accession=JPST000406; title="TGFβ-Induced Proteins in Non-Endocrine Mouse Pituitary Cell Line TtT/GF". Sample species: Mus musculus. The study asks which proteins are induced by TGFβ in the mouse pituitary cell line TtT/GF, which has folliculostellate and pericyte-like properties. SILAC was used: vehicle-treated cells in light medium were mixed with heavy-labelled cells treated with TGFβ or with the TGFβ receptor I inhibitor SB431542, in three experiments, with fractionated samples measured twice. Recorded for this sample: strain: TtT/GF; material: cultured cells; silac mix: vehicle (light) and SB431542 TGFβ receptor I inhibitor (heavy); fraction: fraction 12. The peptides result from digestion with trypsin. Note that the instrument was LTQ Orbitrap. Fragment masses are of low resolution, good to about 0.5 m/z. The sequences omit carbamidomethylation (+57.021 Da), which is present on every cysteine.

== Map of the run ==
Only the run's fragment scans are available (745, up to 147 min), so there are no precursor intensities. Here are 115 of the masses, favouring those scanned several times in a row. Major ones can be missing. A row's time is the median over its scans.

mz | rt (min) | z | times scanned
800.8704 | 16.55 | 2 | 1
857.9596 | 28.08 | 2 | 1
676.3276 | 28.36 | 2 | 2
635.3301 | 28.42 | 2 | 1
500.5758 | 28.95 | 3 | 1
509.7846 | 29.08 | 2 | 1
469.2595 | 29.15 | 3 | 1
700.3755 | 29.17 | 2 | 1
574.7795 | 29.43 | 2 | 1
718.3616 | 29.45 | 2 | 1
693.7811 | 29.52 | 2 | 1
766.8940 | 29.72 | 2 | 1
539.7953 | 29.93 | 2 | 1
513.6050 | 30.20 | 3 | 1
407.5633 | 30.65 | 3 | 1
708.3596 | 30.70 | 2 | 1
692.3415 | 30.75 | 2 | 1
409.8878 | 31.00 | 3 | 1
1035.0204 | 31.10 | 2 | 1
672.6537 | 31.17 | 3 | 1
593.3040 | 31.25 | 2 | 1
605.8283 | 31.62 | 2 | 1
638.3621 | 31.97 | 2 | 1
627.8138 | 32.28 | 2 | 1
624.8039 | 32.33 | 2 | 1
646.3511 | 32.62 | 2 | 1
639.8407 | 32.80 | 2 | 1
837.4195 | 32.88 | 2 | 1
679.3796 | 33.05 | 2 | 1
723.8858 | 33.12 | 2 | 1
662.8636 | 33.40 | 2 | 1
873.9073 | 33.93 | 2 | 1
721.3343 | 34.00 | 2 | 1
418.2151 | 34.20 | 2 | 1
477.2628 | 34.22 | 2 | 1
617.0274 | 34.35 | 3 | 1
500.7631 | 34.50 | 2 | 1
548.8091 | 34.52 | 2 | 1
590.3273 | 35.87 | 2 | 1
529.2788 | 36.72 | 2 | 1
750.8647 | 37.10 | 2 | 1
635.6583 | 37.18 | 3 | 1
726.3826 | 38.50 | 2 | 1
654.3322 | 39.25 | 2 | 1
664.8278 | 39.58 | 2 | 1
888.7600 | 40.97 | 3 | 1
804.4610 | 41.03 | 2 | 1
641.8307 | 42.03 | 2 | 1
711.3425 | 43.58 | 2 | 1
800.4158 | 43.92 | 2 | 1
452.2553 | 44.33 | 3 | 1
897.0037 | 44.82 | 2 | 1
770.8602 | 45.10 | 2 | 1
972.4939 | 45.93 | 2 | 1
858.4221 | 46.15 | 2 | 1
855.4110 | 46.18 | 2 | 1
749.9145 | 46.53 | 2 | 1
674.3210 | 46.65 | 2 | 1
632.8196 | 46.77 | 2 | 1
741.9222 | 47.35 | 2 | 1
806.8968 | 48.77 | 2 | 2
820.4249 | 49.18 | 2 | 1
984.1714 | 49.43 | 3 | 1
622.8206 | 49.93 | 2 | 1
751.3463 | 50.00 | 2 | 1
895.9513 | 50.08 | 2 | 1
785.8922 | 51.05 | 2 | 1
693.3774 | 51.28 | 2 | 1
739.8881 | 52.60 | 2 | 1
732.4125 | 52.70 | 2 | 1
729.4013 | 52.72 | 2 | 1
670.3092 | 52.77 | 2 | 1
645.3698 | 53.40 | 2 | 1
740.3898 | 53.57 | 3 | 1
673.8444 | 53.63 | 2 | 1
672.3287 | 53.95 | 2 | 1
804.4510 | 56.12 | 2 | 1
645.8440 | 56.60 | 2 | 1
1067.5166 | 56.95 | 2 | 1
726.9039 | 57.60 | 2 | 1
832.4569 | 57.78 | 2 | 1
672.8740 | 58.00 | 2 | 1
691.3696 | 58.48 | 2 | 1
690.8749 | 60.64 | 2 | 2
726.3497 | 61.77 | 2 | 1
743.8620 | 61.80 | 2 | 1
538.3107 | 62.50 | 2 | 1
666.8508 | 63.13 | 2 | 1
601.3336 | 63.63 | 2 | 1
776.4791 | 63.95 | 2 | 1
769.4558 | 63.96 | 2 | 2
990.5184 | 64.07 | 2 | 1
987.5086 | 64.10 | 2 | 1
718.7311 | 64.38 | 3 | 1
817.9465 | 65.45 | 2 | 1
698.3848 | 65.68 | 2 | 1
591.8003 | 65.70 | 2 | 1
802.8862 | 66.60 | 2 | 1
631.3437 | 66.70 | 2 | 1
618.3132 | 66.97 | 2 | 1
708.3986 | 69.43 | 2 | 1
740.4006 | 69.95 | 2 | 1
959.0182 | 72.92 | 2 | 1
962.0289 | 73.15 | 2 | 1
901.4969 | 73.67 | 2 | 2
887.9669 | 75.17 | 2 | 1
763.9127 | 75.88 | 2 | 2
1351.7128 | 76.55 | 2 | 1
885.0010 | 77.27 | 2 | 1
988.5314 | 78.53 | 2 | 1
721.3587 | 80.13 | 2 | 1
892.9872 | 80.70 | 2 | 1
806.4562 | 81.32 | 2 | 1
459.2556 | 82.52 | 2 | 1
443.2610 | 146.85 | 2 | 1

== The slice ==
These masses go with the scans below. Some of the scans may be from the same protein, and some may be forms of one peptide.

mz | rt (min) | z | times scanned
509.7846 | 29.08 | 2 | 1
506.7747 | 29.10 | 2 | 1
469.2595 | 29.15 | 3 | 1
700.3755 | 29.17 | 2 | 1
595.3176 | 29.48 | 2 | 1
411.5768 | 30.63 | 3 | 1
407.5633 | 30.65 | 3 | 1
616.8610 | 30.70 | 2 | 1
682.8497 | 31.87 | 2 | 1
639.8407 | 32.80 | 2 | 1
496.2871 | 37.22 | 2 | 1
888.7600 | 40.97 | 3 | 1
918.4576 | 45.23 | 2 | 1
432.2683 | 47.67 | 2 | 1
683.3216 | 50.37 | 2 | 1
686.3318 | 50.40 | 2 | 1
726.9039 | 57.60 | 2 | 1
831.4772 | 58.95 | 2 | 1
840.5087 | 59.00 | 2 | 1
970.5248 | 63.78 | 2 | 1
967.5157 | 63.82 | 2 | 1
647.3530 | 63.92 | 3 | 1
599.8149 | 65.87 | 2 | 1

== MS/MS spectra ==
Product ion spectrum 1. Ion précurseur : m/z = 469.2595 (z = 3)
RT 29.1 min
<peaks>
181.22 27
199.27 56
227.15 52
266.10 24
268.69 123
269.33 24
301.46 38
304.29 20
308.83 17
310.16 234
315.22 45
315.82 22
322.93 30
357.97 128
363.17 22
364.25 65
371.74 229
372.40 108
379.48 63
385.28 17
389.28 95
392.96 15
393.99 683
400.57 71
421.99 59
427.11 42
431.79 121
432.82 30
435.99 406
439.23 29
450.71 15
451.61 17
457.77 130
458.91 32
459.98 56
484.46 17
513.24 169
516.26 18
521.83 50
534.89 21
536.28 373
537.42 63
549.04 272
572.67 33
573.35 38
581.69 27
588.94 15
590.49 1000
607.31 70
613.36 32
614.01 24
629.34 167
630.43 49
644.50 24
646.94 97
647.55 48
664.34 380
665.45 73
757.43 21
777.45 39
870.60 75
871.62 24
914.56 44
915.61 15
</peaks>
Assignment: ILHQHLGAPEER[Label:13C(6)]
Match confidence: 0.99
Peak identities: 590.49 y10^2; 393.99 y10^3; 435.99 b8^2; 664.34 y6; 536.28 y4; 549.04 b10^2; 310.16 y2; 371.74 b6^2; 513.24 y9-NH3^2 or y9-H2O^2; 629.34 b5; 457.77 y8^2; 268.69 y4^2; 431.79 y11^3; 646.94 y11^2; 389.28 y7^2; 870.60 b8; 665.45 y6 M+1; 607.31 y5; 364.25 b3; 537.42 y4 M+1; 199.27 a2; 227.15 b2; 521.83 y9^2; 630.43 b5 M+1; 315.22 b5^2; 914.56 y8; 777.45 y7; 613.36 b11^2; 439.23 y3; 181.22 y1; 871.62 b8 M+1; 915.61 y8 M+1

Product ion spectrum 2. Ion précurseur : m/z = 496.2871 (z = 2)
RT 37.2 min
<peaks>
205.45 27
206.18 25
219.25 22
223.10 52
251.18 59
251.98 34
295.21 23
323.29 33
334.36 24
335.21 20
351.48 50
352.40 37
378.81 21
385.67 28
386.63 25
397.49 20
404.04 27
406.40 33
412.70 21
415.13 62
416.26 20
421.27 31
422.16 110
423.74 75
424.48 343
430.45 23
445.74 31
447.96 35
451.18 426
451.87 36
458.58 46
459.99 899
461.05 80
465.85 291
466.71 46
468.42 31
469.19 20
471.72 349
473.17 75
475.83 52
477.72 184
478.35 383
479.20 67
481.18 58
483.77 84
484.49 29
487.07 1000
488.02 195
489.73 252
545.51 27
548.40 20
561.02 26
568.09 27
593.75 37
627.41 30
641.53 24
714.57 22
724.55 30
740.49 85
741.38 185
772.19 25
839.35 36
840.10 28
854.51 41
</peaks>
Assignment: HINFEVVK[Label:13C(6)]
Match confidence: 0.70
Peak identities: 487.07 precursor-H2O^2; 741.38 y6; 740.49 b6; 251.18 b2; 351.48 y3; 854.51 y7; 627.41 y5

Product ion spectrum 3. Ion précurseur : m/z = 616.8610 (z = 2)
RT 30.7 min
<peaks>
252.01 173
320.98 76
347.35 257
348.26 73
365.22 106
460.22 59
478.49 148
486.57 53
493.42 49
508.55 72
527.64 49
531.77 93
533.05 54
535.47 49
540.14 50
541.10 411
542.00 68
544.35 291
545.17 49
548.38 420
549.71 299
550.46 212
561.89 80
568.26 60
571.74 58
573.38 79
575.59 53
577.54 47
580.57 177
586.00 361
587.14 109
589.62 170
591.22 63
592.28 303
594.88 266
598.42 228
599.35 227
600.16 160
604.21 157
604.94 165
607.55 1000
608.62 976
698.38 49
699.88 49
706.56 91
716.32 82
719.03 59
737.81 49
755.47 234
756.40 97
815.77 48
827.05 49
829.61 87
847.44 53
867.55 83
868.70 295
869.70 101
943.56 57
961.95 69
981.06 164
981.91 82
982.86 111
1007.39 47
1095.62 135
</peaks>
Assignment: HNLIEVR[Label:13C(6)]PDK[Label:13C(6)]
Match confidence: 0.99
Peak identities: 607.55 b5; 548.38 y9^2; 541.10 b9^2; 868.70 y7 or b7; 347.35 b3-H2O or y3-H2O; 755.47 y6; 252.01 b2; 478.49 b4; 1095.62 y9; 365.22 y3 or b3; 756.40 y6 M+1; 706.56 b6; 527.64 y4

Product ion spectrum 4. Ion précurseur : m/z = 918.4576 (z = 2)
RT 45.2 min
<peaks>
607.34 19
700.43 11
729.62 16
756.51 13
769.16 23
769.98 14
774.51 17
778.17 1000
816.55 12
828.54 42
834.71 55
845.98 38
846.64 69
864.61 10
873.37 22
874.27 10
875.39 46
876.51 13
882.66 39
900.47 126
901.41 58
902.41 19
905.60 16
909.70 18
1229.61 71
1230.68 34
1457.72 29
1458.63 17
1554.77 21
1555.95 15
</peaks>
Assignment: APLPPMPTSQGAAQGQER
Match confidence: 0.90
Peak identities: 778.17 y15^2; 1229.61 y12; 834.71 y16^2; 875.39 b9-NH3; 1230.68 y12 M+1; 1457.72 y14; 1554.77 y15; 1458.63 y14 M+1; 1555.95 y15 M+1; 876.51 b9-NH3 M+1

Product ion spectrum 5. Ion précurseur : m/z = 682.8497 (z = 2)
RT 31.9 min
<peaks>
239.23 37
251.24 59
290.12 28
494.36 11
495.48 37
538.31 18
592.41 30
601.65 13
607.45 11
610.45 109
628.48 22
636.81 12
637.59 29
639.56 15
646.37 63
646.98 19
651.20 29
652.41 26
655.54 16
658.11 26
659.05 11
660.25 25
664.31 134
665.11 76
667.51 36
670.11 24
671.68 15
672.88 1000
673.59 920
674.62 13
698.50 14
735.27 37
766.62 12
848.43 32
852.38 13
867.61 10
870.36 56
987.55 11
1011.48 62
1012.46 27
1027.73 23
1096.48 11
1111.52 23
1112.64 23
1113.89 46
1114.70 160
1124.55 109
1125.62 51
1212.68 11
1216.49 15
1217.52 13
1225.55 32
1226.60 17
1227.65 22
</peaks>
Assignment: HLSCTVGDLQTK[Label:13C(6)]
Match confidence: 0.99
Peak identities: 673.59 precursor-H2O^2; 1114.70 y10; 610.45 y5; 251.24 b2; 870.36 b8; 495.48 y4; 667.51 y6; 592.41 y5-H2O; 1111.52 b10; 1027.73 y9; 1227.65 y11; 1212.68 b11

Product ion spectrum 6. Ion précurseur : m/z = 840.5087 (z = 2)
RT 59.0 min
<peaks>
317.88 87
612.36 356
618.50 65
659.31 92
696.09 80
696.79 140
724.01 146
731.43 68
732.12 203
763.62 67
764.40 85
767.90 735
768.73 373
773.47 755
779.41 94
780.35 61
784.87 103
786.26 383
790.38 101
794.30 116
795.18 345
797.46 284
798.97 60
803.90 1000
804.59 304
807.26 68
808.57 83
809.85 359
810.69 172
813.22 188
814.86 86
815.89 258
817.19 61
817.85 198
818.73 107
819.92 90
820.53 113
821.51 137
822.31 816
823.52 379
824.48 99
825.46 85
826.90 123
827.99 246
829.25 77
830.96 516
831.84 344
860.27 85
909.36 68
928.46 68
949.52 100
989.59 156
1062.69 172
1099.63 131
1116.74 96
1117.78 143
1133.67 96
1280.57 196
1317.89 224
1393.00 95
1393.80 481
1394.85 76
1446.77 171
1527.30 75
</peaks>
Assignment: K[Label:13C(6)]VESLQEEIAFLK[Label:13C(6)]K[Label:13C(6)]
Match confidence: 0.99
Peak identities: 773.47 y13^2; 1393.80 b12; 1317.89 y11; 1280.57 b11; 1062.69 b9; 1446.77 y12; 989.59 y8; 724.01 y12^2; 1117.78 y9; 1099.63 y9-H2O; 820.53 b7; 949.52 b8; 1116.74 b10-NH3; 1133.67 b10; 1394.85 b12 M+1; 731.43 y6; 618.50 y5

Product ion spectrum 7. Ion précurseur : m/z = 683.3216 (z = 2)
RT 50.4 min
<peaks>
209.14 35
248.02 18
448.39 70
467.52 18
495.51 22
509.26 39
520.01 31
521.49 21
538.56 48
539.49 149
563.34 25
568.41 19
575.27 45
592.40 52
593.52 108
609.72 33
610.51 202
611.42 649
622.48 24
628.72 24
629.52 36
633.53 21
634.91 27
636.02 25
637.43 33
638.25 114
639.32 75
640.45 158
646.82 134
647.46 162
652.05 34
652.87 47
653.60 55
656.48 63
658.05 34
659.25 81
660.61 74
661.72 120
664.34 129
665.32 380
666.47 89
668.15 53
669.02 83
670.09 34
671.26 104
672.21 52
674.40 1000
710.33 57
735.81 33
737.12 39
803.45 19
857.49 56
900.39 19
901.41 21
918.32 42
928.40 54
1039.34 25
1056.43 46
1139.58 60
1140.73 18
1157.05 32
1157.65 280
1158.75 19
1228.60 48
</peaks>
Assignment: HATQAFFDCLR
Match confidence: 0.99
Peak identities: 674.40 precursor-H2O^2; 1157.65 y9; 638.25 b6-H2O; 448.39 y3; 656.48 b6; 1139.58 y9-H2O; 710.33 y5; 857.49 y6; 928.40 y7; 1228.60 y10; 918.32 b8; 509.26 b5; 209.14 b2; 563.34 y4; 901.41 b8-NH3; 803.45 b7; 900.39 b8-H2O; 1158.75 y9 M+1

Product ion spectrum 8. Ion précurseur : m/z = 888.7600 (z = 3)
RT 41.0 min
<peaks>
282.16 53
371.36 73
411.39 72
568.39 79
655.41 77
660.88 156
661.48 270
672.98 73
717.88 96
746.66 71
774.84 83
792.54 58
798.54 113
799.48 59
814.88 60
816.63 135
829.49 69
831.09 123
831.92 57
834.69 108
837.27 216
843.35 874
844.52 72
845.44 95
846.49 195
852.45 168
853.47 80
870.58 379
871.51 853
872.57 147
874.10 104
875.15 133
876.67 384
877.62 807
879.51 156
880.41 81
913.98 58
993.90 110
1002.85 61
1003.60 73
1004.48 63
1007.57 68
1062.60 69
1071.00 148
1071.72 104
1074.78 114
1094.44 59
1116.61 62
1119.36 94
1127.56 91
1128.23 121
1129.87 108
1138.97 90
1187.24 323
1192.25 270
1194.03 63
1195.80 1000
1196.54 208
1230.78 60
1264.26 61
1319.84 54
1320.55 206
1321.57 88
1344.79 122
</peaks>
Assignment: HHNQSTAINLNNPESQSMHLETR[Label:13C(6)]
Match confidence: 0.99
Peak identities: 1195.80 y21^2; 843.35 y22^3; 871.51 b8-H2O; 661.48 y5; 1192.25 b21^2; 1320.55 y11; 660.88 y11^2; 879.51 y7; 1071.00 b19^2; 872.57 b8-H2O M+1; 1344.79 b12; 1074.78 y19^2; 717.88 y12^2; 1127.56 b20^2; 1138.97 y20^2; 1321.57 y11 M+1; 774.84 y13^2; 880.41 y7 M+1; 672.98 b12^2; 1003.60 b9; 371.36 b3-H2O; 411.39 y3; 829.49 b15^2; 1007.57 y8; 1116.61 b10; 1264.26 y22^2; 1002.85 b18^2; 1230.78 b11; 1094.44 y9; 792.54 y6; 282.16 y2

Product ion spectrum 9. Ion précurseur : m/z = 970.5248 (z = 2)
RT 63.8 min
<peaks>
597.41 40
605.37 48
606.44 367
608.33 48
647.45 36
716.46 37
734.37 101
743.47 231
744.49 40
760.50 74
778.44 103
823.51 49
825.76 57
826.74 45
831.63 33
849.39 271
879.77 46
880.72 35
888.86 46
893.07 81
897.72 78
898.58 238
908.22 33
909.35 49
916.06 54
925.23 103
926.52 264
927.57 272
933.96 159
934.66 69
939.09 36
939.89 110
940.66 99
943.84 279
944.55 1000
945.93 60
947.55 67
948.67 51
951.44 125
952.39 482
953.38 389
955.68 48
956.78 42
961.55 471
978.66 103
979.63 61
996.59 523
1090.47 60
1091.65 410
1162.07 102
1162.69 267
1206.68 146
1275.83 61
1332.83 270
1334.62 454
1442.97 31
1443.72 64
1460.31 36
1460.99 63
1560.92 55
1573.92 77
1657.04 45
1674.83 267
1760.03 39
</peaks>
Assignment: HQTLQGLAFPLQPEAQR[Label:13C(6)]
Match confidence: 0.99
Peak identities: 944.55 y8; 996.59 b9; 961.55 precursor-H2O^2; 1334.62 b12; 1091.65 y9; 606.44 y5; 927.57 y8-NH3; 849.39 b8; 1332.83 y12; 1162.69 y10; 1674.83 y15; 926.52 y8-H2O; 1206.68 b11; 978.66 b9-H2O; 778.44 b7; 734.37 y6; 893.07 y16-H2O^2; 1573.92 y14; 760.50 b7-H2O; 1443.72 y13-NH3; 1275.83 y11; 1560.92 b14; 608.33 b5; 1657.04 y15-H2O; 1760.03 b16; 647.45 b6-H2O

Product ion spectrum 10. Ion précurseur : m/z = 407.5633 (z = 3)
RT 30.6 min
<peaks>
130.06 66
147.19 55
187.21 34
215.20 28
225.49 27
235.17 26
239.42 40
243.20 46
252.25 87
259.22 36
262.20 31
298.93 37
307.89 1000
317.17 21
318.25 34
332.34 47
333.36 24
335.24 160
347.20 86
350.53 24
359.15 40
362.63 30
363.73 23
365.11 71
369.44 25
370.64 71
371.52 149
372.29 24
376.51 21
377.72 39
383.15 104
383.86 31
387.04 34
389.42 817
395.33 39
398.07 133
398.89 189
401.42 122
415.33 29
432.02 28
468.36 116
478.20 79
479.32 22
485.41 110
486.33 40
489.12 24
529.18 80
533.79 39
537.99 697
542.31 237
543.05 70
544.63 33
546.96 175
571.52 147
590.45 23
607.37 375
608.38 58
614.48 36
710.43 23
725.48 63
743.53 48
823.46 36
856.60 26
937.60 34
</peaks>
Against scan 3, the neutral mass is about 12.04 Da lighter. Shared peaks include that scan's b2, b4 and b5. Shifted by that mass, divided by the ion's charge: scan 3's y6 to 743.53, y9^2 to 542.31.
Assignment: HNLIEVRPDK
Match confidence: 0.99
Peak identities: 307.89 y5^2; 537.99 b9^2; 607.37 b5; 542.31 y9^2; 485.41 y8^2; 252.25 b2; 347.20 b3-H2O; 478.20 b4; 365.11 b3; 608.38 b5 M+1; 147.19 y1; 743.53 y6; 359.15 y3; 614.48 y5; 262.20 y2; 856.60 y7; 479.32 b4 M+1

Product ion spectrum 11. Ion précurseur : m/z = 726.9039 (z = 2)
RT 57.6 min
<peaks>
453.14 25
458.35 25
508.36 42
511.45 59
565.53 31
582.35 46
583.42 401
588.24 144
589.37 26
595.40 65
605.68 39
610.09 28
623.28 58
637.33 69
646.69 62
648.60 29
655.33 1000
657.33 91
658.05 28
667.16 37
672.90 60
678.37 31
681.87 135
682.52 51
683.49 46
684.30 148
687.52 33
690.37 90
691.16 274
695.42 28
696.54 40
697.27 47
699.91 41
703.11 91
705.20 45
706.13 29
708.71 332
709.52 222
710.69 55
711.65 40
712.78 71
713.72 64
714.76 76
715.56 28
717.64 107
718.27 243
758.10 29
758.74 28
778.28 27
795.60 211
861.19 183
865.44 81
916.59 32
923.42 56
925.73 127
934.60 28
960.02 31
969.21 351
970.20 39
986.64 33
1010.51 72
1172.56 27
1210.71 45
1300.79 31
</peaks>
Assignment: IESLSSQLSNLQK[Label:13C(6)]
Match confidence: 0.98
Peak identities: 708.71 y6; 718.27 precursor-H2O^2; 690.37 y6-H2O; 1010.51 y9; 595.40 y5; 923.42 y8; 1210.71 y11; 508.36 y4; 1300.79 b12; 1172.56 b11

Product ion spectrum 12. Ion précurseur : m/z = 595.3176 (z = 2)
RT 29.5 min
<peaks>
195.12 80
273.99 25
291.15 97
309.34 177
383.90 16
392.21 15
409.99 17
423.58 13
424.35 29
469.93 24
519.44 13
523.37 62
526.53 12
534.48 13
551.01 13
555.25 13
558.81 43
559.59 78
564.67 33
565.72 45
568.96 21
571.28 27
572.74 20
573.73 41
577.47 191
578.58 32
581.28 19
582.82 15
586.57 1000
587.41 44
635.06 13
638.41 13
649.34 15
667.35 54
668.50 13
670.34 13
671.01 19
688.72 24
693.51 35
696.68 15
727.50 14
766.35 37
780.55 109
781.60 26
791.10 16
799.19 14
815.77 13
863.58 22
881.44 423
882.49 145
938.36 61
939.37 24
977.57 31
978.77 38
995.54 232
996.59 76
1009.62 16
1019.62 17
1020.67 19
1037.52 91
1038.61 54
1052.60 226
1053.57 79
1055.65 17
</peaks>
Assignment: HGNTSGLVDGVK[Label:13C(6)]
Match confidence: 0.99
Peak identities: 586.57 precursor-H2O^2; 881.44 y9 or b9; 995.54 y10; 1052.60 y11; 309.34 y3; 780.55 y8; 291.15 b3-H2O; 1037.52 b11; 195.12 b2; 1053.57 y11 M+1; 996.59 y10 M+1; 523.37 y5; 938.36 b10; 1038.61 b11 M+1; 667.35 b7; 766.35 b8; 693.51 y7; 977.57 y10-H2O; 424.35 y4; 781.60 y8 M+1; 939.37 b10 M+1; 668.50 b7 M+1

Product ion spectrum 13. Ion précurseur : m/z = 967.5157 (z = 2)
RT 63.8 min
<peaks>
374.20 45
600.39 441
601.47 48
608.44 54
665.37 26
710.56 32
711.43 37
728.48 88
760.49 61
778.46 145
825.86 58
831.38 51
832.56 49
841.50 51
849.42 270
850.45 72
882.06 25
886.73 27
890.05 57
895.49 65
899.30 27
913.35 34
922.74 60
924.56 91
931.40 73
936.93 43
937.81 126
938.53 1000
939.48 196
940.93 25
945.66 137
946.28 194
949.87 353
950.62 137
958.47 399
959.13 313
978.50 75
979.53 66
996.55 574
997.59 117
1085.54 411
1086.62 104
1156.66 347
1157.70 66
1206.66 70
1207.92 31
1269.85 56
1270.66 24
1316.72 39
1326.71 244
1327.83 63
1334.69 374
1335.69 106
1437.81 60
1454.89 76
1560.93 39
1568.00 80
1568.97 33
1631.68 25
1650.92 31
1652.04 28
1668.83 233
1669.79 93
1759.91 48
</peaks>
Relative to scan 9, this peptide measures about 6.02 Da lighter. Shared peaks include scan 9's b5, b7, b8, b9, b11, b12, b14 and b16. Shifted by that mass: scan 9's y5 to 600.39, y6 to 728.48, y8 to 938.53, y9 to 1085.54, y10 to 1156.66.
Assignment: HQTLQGLAFPLQPEAQR
Match confidence: 0.99
Peak identities: 938.53 y8; 996.55 b9; 600.39 y5; 1085.54 y9; 958.47 precursor-H2O^2; 1334.69 b12; 1156.66 y10; 849.42 b8; 1326.71 y12; 1668.83 y15; 939.48 y8 M+1; 778.46 b7; 997.59 b9 M+1; 1335.69 b12 M+1; 1086.62 y9 M+1; 1669.79 y15 M+1; 728.48 y6; 1568.00 y14; 1454.89 y13; 978.50 b9-H2O; 850.45 b8 M+1; 1206.66 b11; 1157.70 y10 M+1; 1327.83 y12 M+1; 760.49 b7-H2O; 1437.81 y13-NH3; 1269.85 y11; 608.44 b5; 831.38 b8-H2O; 841.50 y7; 601.47 y5 M+1; 1759.91 b16; 374.20 y3; 1560.93 b14; 1316.72 b12-H2O; 711.43 y6-NH3; 1568.97 y14 M+1; 1650.92 y15-H2O; 899.30 y16^2; 665.37 b6; 1270.66 y11 M+1

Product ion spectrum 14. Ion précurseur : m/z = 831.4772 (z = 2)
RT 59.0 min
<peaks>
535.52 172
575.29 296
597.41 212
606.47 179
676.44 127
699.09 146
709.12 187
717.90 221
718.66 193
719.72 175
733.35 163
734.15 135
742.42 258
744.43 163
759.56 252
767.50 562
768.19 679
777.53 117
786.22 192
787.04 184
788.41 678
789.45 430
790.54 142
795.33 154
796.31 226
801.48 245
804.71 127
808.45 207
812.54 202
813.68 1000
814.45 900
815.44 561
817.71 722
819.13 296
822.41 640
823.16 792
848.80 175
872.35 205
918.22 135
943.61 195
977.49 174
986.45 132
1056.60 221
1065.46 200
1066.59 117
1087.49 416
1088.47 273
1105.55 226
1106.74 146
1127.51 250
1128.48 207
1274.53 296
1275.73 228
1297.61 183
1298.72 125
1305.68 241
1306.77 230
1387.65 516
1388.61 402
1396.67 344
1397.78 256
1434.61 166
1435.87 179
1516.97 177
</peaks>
Assignment: KVESLQEEIAFLKK
Match confidence: 0.99
Peak identities: 822.41 precursor-H2O^2; 767.50 y13^2; 1387.65 b12; 1388.61 b12 M+1; 1274.53 b11; 1127.51 b10; 1305.68 y11; 1306.77 y11 M+1; 1275.73 b11 M+1; 796.31 b7-H2O; 1105.55 y9; 717.90 y12^2; 1056.60 b9; 1128.48 b10 M+1; 606.47 y5; 977.49 y8; 1434.61 y12; 1106.74 y9 M+1

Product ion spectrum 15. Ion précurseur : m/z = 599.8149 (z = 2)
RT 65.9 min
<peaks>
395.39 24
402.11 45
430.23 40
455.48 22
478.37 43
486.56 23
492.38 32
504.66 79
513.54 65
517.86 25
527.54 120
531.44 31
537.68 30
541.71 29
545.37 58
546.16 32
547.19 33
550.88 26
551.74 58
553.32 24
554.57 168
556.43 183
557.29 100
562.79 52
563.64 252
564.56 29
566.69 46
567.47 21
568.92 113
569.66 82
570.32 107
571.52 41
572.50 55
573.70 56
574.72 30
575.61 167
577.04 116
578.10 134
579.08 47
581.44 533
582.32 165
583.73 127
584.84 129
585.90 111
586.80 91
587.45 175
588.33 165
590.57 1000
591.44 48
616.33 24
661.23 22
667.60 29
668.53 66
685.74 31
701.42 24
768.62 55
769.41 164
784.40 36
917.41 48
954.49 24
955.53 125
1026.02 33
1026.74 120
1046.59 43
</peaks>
Assignment: ATAWTCLLEK[Label:13C(6)]
Match confidence: 0.99
Peak identities: 590.57 precursor-H2O^2; 769.41 y6; 955.53 y7; 1026.74 y8; 668.53 y5; 917.41 b8; 1046.59 b9; 430.23 b4; 531.44 b5; 395.39 y3

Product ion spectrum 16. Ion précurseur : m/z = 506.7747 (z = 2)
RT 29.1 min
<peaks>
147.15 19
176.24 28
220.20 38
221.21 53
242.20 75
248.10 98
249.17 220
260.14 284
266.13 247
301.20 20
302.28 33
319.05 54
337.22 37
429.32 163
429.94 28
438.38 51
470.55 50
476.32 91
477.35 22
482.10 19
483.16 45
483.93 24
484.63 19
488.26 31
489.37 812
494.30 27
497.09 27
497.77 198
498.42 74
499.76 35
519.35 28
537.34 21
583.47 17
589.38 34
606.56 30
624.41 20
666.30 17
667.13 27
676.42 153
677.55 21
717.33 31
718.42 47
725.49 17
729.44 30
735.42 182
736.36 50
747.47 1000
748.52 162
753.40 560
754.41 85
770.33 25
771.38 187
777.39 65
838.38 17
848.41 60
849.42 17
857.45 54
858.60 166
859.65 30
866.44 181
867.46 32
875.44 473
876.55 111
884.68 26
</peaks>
Assignment: HQASISELK
Match confidence: 0.99
Peak identities: 747.47 y7; 753.40 b7; 875.44 y8; 260.14 y2; 266.13 b2; 249.17 b2-NH3; 497.77 precursor-H2O^2; 735.42 b7-H2O; 866.44 b8; 429.32 y8-H2O^2; 748.52 y7 M+1; 676.42 y6; 876.55 y8 M+1; 248.10 b2-H2O; 476.32 y4; 754.41 b7 M+1; 242.20 y2-H2O; 848.41 b8-H2O; 857.45 y8-H2O; 438.38 y8^2; 337.22 b3; 589.38 y5; 867.46 b8 M+1; 729.44 y7-H2O; 519.35 b5-H2O; 477.35 y4 M+1; 537.34 b5; 677.55 y6 M+1; 624.41 b6; 147.15 y1

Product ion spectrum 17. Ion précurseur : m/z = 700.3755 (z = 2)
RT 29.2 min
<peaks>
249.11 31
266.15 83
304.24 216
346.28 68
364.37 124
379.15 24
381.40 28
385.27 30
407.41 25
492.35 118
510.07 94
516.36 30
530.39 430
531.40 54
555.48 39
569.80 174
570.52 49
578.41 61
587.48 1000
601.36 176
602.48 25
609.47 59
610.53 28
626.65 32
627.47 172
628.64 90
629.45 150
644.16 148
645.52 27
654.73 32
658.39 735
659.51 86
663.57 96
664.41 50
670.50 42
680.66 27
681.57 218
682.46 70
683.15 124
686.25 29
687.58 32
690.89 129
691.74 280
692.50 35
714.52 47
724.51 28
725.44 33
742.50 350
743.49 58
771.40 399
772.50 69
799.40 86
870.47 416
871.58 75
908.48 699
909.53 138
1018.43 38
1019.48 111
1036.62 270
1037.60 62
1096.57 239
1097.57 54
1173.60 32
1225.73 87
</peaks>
Against scan 1, this peptide measures about 6.02 Da lighter. The peaks in common include that scan's b3, b5 and b8. Shifted by that mass: scan 1's y2 to 304.24, y4 to 530.39, y5 to 601.36, y6 to 658.39, y7 to 771.40.
Assignment: ILHQHLGAPEER
Match confidence: 0.99
Peak identities: 587.48 y10^2; 658.39 y6; 908.48 y8; 530.39 y4; 870.47 b8; 771.40 y7; 742.50 b6; 691.74 precursor-H2O^2; 1036.62 y9; 1096.57 b10; 304.24 y2; 601.36 y5; 629.45 b5; 644.16 y11^2; 909.53 y8 M+1; 364.37 b3; 492.35 b4; 1019.48 y9-NH3; 1225.73 b11; 659.51 y6 M+1; 799.40 b7; 871.58 b8 M+1; 772.50 y7 M+1; 346.28 b3-H2O; 1037.60 y9 M+1; 743.49 b6 M+1; 1097.57 b10 M+1; 531.40 y4 M+1; 714.52 a6; 725.44 b6-NH3; 1173.60 y10; 724.51 b6-H2O; 602.48 y5 M+1

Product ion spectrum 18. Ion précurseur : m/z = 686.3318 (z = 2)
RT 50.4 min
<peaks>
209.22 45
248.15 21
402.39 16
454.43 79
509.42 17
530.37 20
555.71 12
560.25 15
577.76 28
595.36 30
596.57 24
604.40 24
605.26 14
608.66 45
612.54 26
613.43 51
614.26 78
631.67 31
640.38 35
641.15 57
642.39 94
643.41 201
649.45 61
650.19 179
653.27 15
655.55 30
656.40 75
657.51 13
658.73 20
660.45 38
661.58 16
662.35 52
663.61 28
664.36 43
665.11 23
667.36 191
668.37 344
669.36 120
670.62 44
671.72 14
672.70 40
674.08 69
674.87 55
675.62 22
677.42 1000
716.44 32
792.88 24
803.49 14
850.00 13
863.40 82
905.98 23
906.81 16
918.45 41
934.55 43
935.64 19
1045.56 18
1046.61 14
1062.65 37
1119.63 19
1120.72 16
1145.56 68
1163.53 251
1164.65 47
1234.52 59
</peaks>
Against scan 7, the neutral mass is about 6.02 Da heavier. Shared peaks include that scan's b2, b6 and b8. Moved by the same mass: scan 7's y3 to 454.43, y5 to 716.44, y6 to 863.40, y7 to 934.55, y9 to 1163.53.
Assignment: HATQAFFDCLR[Label:13C(6)]
Match confidence: 0.99
Peak identities: 677.42 precursor-H2O^2; 1163.53 y9; 863.40 y6; 454.43 y3; 656.40 b6; 1145.56 y9-H2O; 1234.52 y10; 1164.65 y9 M+1; 209.22 b2; 934.55 y7; 918.45 b8; 1062.65 y8; 716.44 y5; 935.64 y7 M+1; 657.51 b6 M+1

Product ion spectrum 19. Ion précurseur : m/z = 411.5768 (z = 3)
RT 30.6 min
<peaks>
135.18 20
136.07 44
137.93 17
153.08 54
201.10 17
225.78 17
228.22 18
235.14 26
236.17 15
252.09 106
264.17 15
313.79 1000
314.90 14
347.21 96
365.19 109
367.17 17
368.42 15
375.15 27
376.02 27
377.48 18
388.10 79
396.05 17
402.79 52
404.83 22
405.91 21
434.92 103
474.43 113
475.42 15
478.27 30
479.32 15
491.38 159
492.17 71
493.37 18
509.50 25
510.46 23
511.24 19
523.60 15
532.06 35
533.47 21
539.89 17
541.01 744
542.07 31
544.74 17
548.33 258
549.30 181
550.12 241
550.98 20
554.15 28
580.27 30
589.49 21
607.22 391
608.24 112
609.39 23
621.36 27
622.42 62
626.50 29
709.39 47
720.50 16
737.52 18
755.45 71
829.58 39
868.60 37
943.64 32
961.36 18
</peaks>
Same neutral mass as scan 3, in a different charge state and at about the same time. Recurring here: scan 3's b2, b4, b5, b9^2, y6 and y9^2.
Assignment: HNLIEVR[Label:13C(6)]PDK[Label:13C(6)]
Match confidence: 0.99
Peak identities: 313.79 y5^2; 541.01 b9^2; 607.22 b5; 548.33 y9^2; 491.38 y8^2; 474.43 b8-H2O^2; 608.24 b5 M+1; 365.19 y3 or b3; 252.09 b2; 434.92 y7^2 or b7^2; 347.21 b3-H2O or y3-H2O; 755.45 y6; 153.08 y1; 136.07 y1-NH3; 478.27 b4; 626.50 y5; 235.14 b2-NH3

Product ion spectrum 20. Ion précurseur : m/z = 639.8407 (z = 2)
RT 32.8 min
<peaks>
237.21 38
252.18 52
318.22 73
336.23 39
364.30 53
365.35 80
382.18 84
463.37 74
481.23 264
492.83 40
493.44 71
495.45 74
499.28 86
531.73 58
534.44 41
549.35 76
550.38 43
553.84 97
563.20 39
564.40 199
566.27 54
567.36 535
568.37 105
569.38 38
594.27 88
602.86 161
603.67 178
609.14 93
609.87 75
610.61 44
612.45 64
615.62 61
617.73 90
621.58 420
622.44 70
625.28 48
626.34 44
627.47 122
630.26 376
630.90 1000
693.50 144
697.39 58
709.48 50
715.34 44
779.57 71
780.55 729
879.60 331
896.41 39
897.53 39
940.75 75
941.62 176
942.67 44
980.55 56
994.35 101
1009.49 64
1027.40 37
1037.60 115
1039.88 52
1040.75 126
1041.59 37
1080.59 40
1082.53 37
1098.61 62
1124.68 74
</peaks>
Assignment: GPSGTVSEAQLAR[Label:13C(6)]
Match confidence: 0.99
Peak identities: 630.90 precursor-H2O^2; 780.55 y7; 879.60 y8; 481.23 b6-H2O; 564.40 y5; 693.50 y6; 1037.60 y10; 553.84 y11-H2O^2; 499.28 b6; 382.18 b5-H2O; 365.35 y3; 1124.68 y11; 493.44 y4; 1009.49 b11-H2O; 1098.61 b12; 697.39 b8-H2O; 980.55 y9; 252.18 y2; 715.34 b8; 1080.59 b12-H2O; 897.53 b10-NH3; 896.41 b10-H2O

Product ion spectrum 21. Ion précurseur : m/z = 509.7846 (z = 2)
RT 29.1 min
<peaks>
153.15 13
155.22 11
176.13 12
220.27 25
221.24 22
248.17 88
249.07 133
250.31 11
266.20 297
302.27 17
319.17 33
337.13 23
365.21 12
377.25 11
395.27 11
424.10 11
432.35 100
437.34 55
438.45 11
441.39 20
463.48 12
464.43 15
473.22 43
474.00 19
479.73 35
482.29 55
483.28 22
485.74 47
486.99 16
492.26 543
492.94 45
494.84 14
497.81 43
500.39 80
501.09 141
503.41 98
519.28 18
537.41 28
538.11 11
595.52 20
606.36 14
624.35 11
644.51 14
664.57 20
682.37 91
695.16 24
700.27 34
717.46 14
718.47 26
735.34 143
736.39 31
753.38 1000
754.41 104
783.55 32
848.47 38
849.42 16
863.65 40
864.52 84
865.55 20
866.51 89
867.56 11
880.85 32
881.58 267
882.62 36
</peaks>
Against scan 16, the neutral mass is about 6.02 Da heavier. Recurring here: scan 16's b3, b5 and b8. Moved by the same mass, divided by the ion's charge: scan 16's y4 to 482.29, y5 to 595.52, y6 to 682.37, y8 to 881.58, y8^2 to 441.39.
Assignment: HQASISELK[Label:13C(6)]
Match confidence: 0.99
Peak identities: 753.38 y7 or b7; 266.20 y2 or b2; 881.58 y8; 735.34 b7-H2O; 501.09 precursor-H2O^2; 249.07 b2-NH3; 432.35 y8-H2O^2; 682.37 y6; 866.51 b8; 248.17 b2-H2O or y2-H2O; 864.52 y8-NH3; 482.29 y4; 863.65 y8-H2O; 848.47 b8-H2O; 882.62 y8 M+1; 319.17 b3-H2O; 537.41 b5; 337.13 b3; 483.28 y4 M+1; 595.52 y5; 441.39 y8^2; 865.55 y8-NH3 M+1; 867.56 b8 M+1

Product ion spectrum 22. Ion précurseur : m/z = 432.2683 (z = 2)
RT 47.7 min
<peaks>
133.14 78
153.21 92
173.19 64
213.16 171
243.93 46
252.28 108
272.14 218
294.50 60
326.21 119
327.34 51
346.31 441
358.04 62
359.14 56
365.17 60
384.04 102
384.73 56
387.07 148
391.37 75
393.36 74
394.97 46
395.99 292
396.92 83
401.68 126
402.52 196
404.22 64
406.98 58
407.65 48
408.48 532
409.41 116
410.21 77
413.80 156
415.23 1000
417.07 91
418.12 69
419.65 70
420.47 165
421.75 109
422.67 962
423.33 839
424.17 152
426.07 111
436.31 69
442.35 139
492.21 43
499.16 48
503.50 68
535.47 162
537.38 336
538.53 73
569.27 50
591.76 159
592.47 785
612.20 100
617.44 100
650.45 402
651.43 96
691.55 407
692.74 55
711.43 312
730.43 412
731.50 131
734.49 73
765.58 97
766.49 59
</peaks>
Assignment: GDVGLGLVK[Label:13C(6)]
Match confidence: 0.99
Peak identities: 423.33 precursor-H2O^2; 592.47 y6; 346.31 y7^2; 691.55 y7; 711.43 b8; 272.14 b3; 535.47 y5; 442.35 b5; 252.28 y2; 153.21 y1; 173.19 b2; 692.74 y7 M+1; 499.16 b6

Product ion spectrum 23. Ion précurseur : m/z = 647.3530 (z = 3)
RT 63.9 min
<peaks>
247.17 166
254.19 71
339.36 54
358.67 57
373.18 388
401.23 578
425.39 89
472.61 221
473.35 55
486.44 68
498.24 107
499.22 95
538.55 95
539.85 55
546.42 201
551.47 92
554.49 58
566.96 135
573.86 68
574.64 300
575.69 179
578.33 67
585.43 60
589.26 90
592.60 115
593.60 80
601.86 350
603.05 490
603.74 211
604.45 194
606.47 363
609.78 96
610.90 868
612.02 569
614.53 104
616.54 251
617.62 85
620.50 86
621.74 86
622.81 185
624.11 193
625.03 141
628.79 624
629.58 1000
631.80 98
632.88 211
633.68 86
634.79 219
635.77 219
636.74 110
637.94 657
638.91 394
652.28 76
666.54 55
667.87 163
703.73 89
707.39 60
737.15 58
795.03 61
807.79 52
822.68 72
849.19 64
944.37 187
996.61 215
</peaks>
Assignment: no confident match

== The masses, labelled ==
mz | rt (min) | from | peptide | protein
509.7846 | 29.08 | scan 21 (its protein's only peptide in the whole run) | HQASISELK[Label:13C(6)] | Epb41l2 (rests on one peptide)
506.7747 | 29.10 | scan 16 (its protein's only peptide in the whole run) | HQASISELK | Epb41l2 (rests on one peptide)
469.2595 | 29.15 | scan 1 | ILHQHLGAPEER[Label:13C(6)] | Myof
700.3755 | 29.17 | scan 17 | ILHQHLGAPEER | Myof
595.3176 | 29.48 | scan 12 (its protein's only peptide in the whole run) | HGNTSGLVDGVK[Label:13C(6)] | Dis3l2 (rests on one peptide)
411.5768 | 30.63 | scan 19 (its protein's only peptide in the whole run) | HNLIEVR[Label:13C(6)]PDK[Label:13C(6)] | Sqor (rests on one peptide)
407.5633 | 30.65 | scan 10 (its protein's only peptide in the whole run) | HNLIEVRPDK | Sqor (rests on one peptide)
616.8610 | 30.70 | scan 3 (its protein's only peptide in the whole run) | HNLIEVR[Label:13C(6)]PDK[Label:13C(6)] | Sqor (rests on one peptide)
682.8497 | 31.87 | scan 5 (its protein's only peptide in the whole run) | HLSCTVGDLQTK[Label:13C(6)] | Rufy1 (rests on one peptide)
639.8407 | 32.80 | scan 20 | GPSGTVSEAQLAR[Label:13C(6)] | Myof
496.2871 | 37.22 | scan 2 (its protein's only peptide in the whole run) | HINFEVVK[Label:13C(6)] (uncertain) | Pelo, if the peptide is right (rests on one peptide)
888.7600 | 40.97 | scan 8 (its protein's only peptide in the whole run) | HHNQSTAINLNNPESQSMHLETR[Label:13C(6)] | Eif3a (rests on one peptide)
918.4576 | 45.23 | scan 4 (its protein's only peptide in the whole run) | APLPPMPTSQGAAQGQER | Cobll1 (rests on one peptide)
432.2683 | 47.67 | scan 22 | GDVGLGLVK[Label:13C(6)] | Snd1
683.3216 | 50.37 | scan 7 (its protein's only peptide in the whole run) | HATQAFFDCLR | Dhrs7b (rests on one peptide)
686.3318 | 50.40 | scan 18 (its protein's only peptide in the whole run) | HATQAFFDCLR[Label:13C(6)] | Dhrs7b (rests on one peptide)
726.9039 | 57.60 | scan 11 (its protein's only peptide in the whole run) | IESLSSQLSNLQK[Label:13C(6)] | Lmnb1 (rests on one peptide)
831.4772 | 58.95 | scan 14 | KVESLQEEIAFLKK | Vim
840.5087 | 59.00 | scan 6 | K[Label:13C(6)]VESLQEEIAFLK[Label:13C(6)]K[Label:13C(6)] | Vim
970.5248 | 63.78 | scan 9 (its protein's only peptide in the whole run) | HQTLQGLAFPLQPEAQR[Label:13C(6)] | Twf2 (rests on one peptide)
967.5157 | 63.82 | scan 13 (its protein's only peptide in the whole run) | HQTLQGLAFPLQPEAQR | Twf2 (rests on one peptide)
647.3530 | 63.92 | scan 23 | unknown | -
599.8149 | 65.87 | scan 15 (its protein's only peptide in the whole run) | ATAWTCLLEK[Label:13C(6)] | Ranbp3 (rests on one peptide)

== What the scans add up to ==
- Scans 1, 17 and 20: 2 peptides of Myoferlin (Myof, Q69ZN7). These scans cover residues 168-180 and 1702-1713 of its 2048 residues.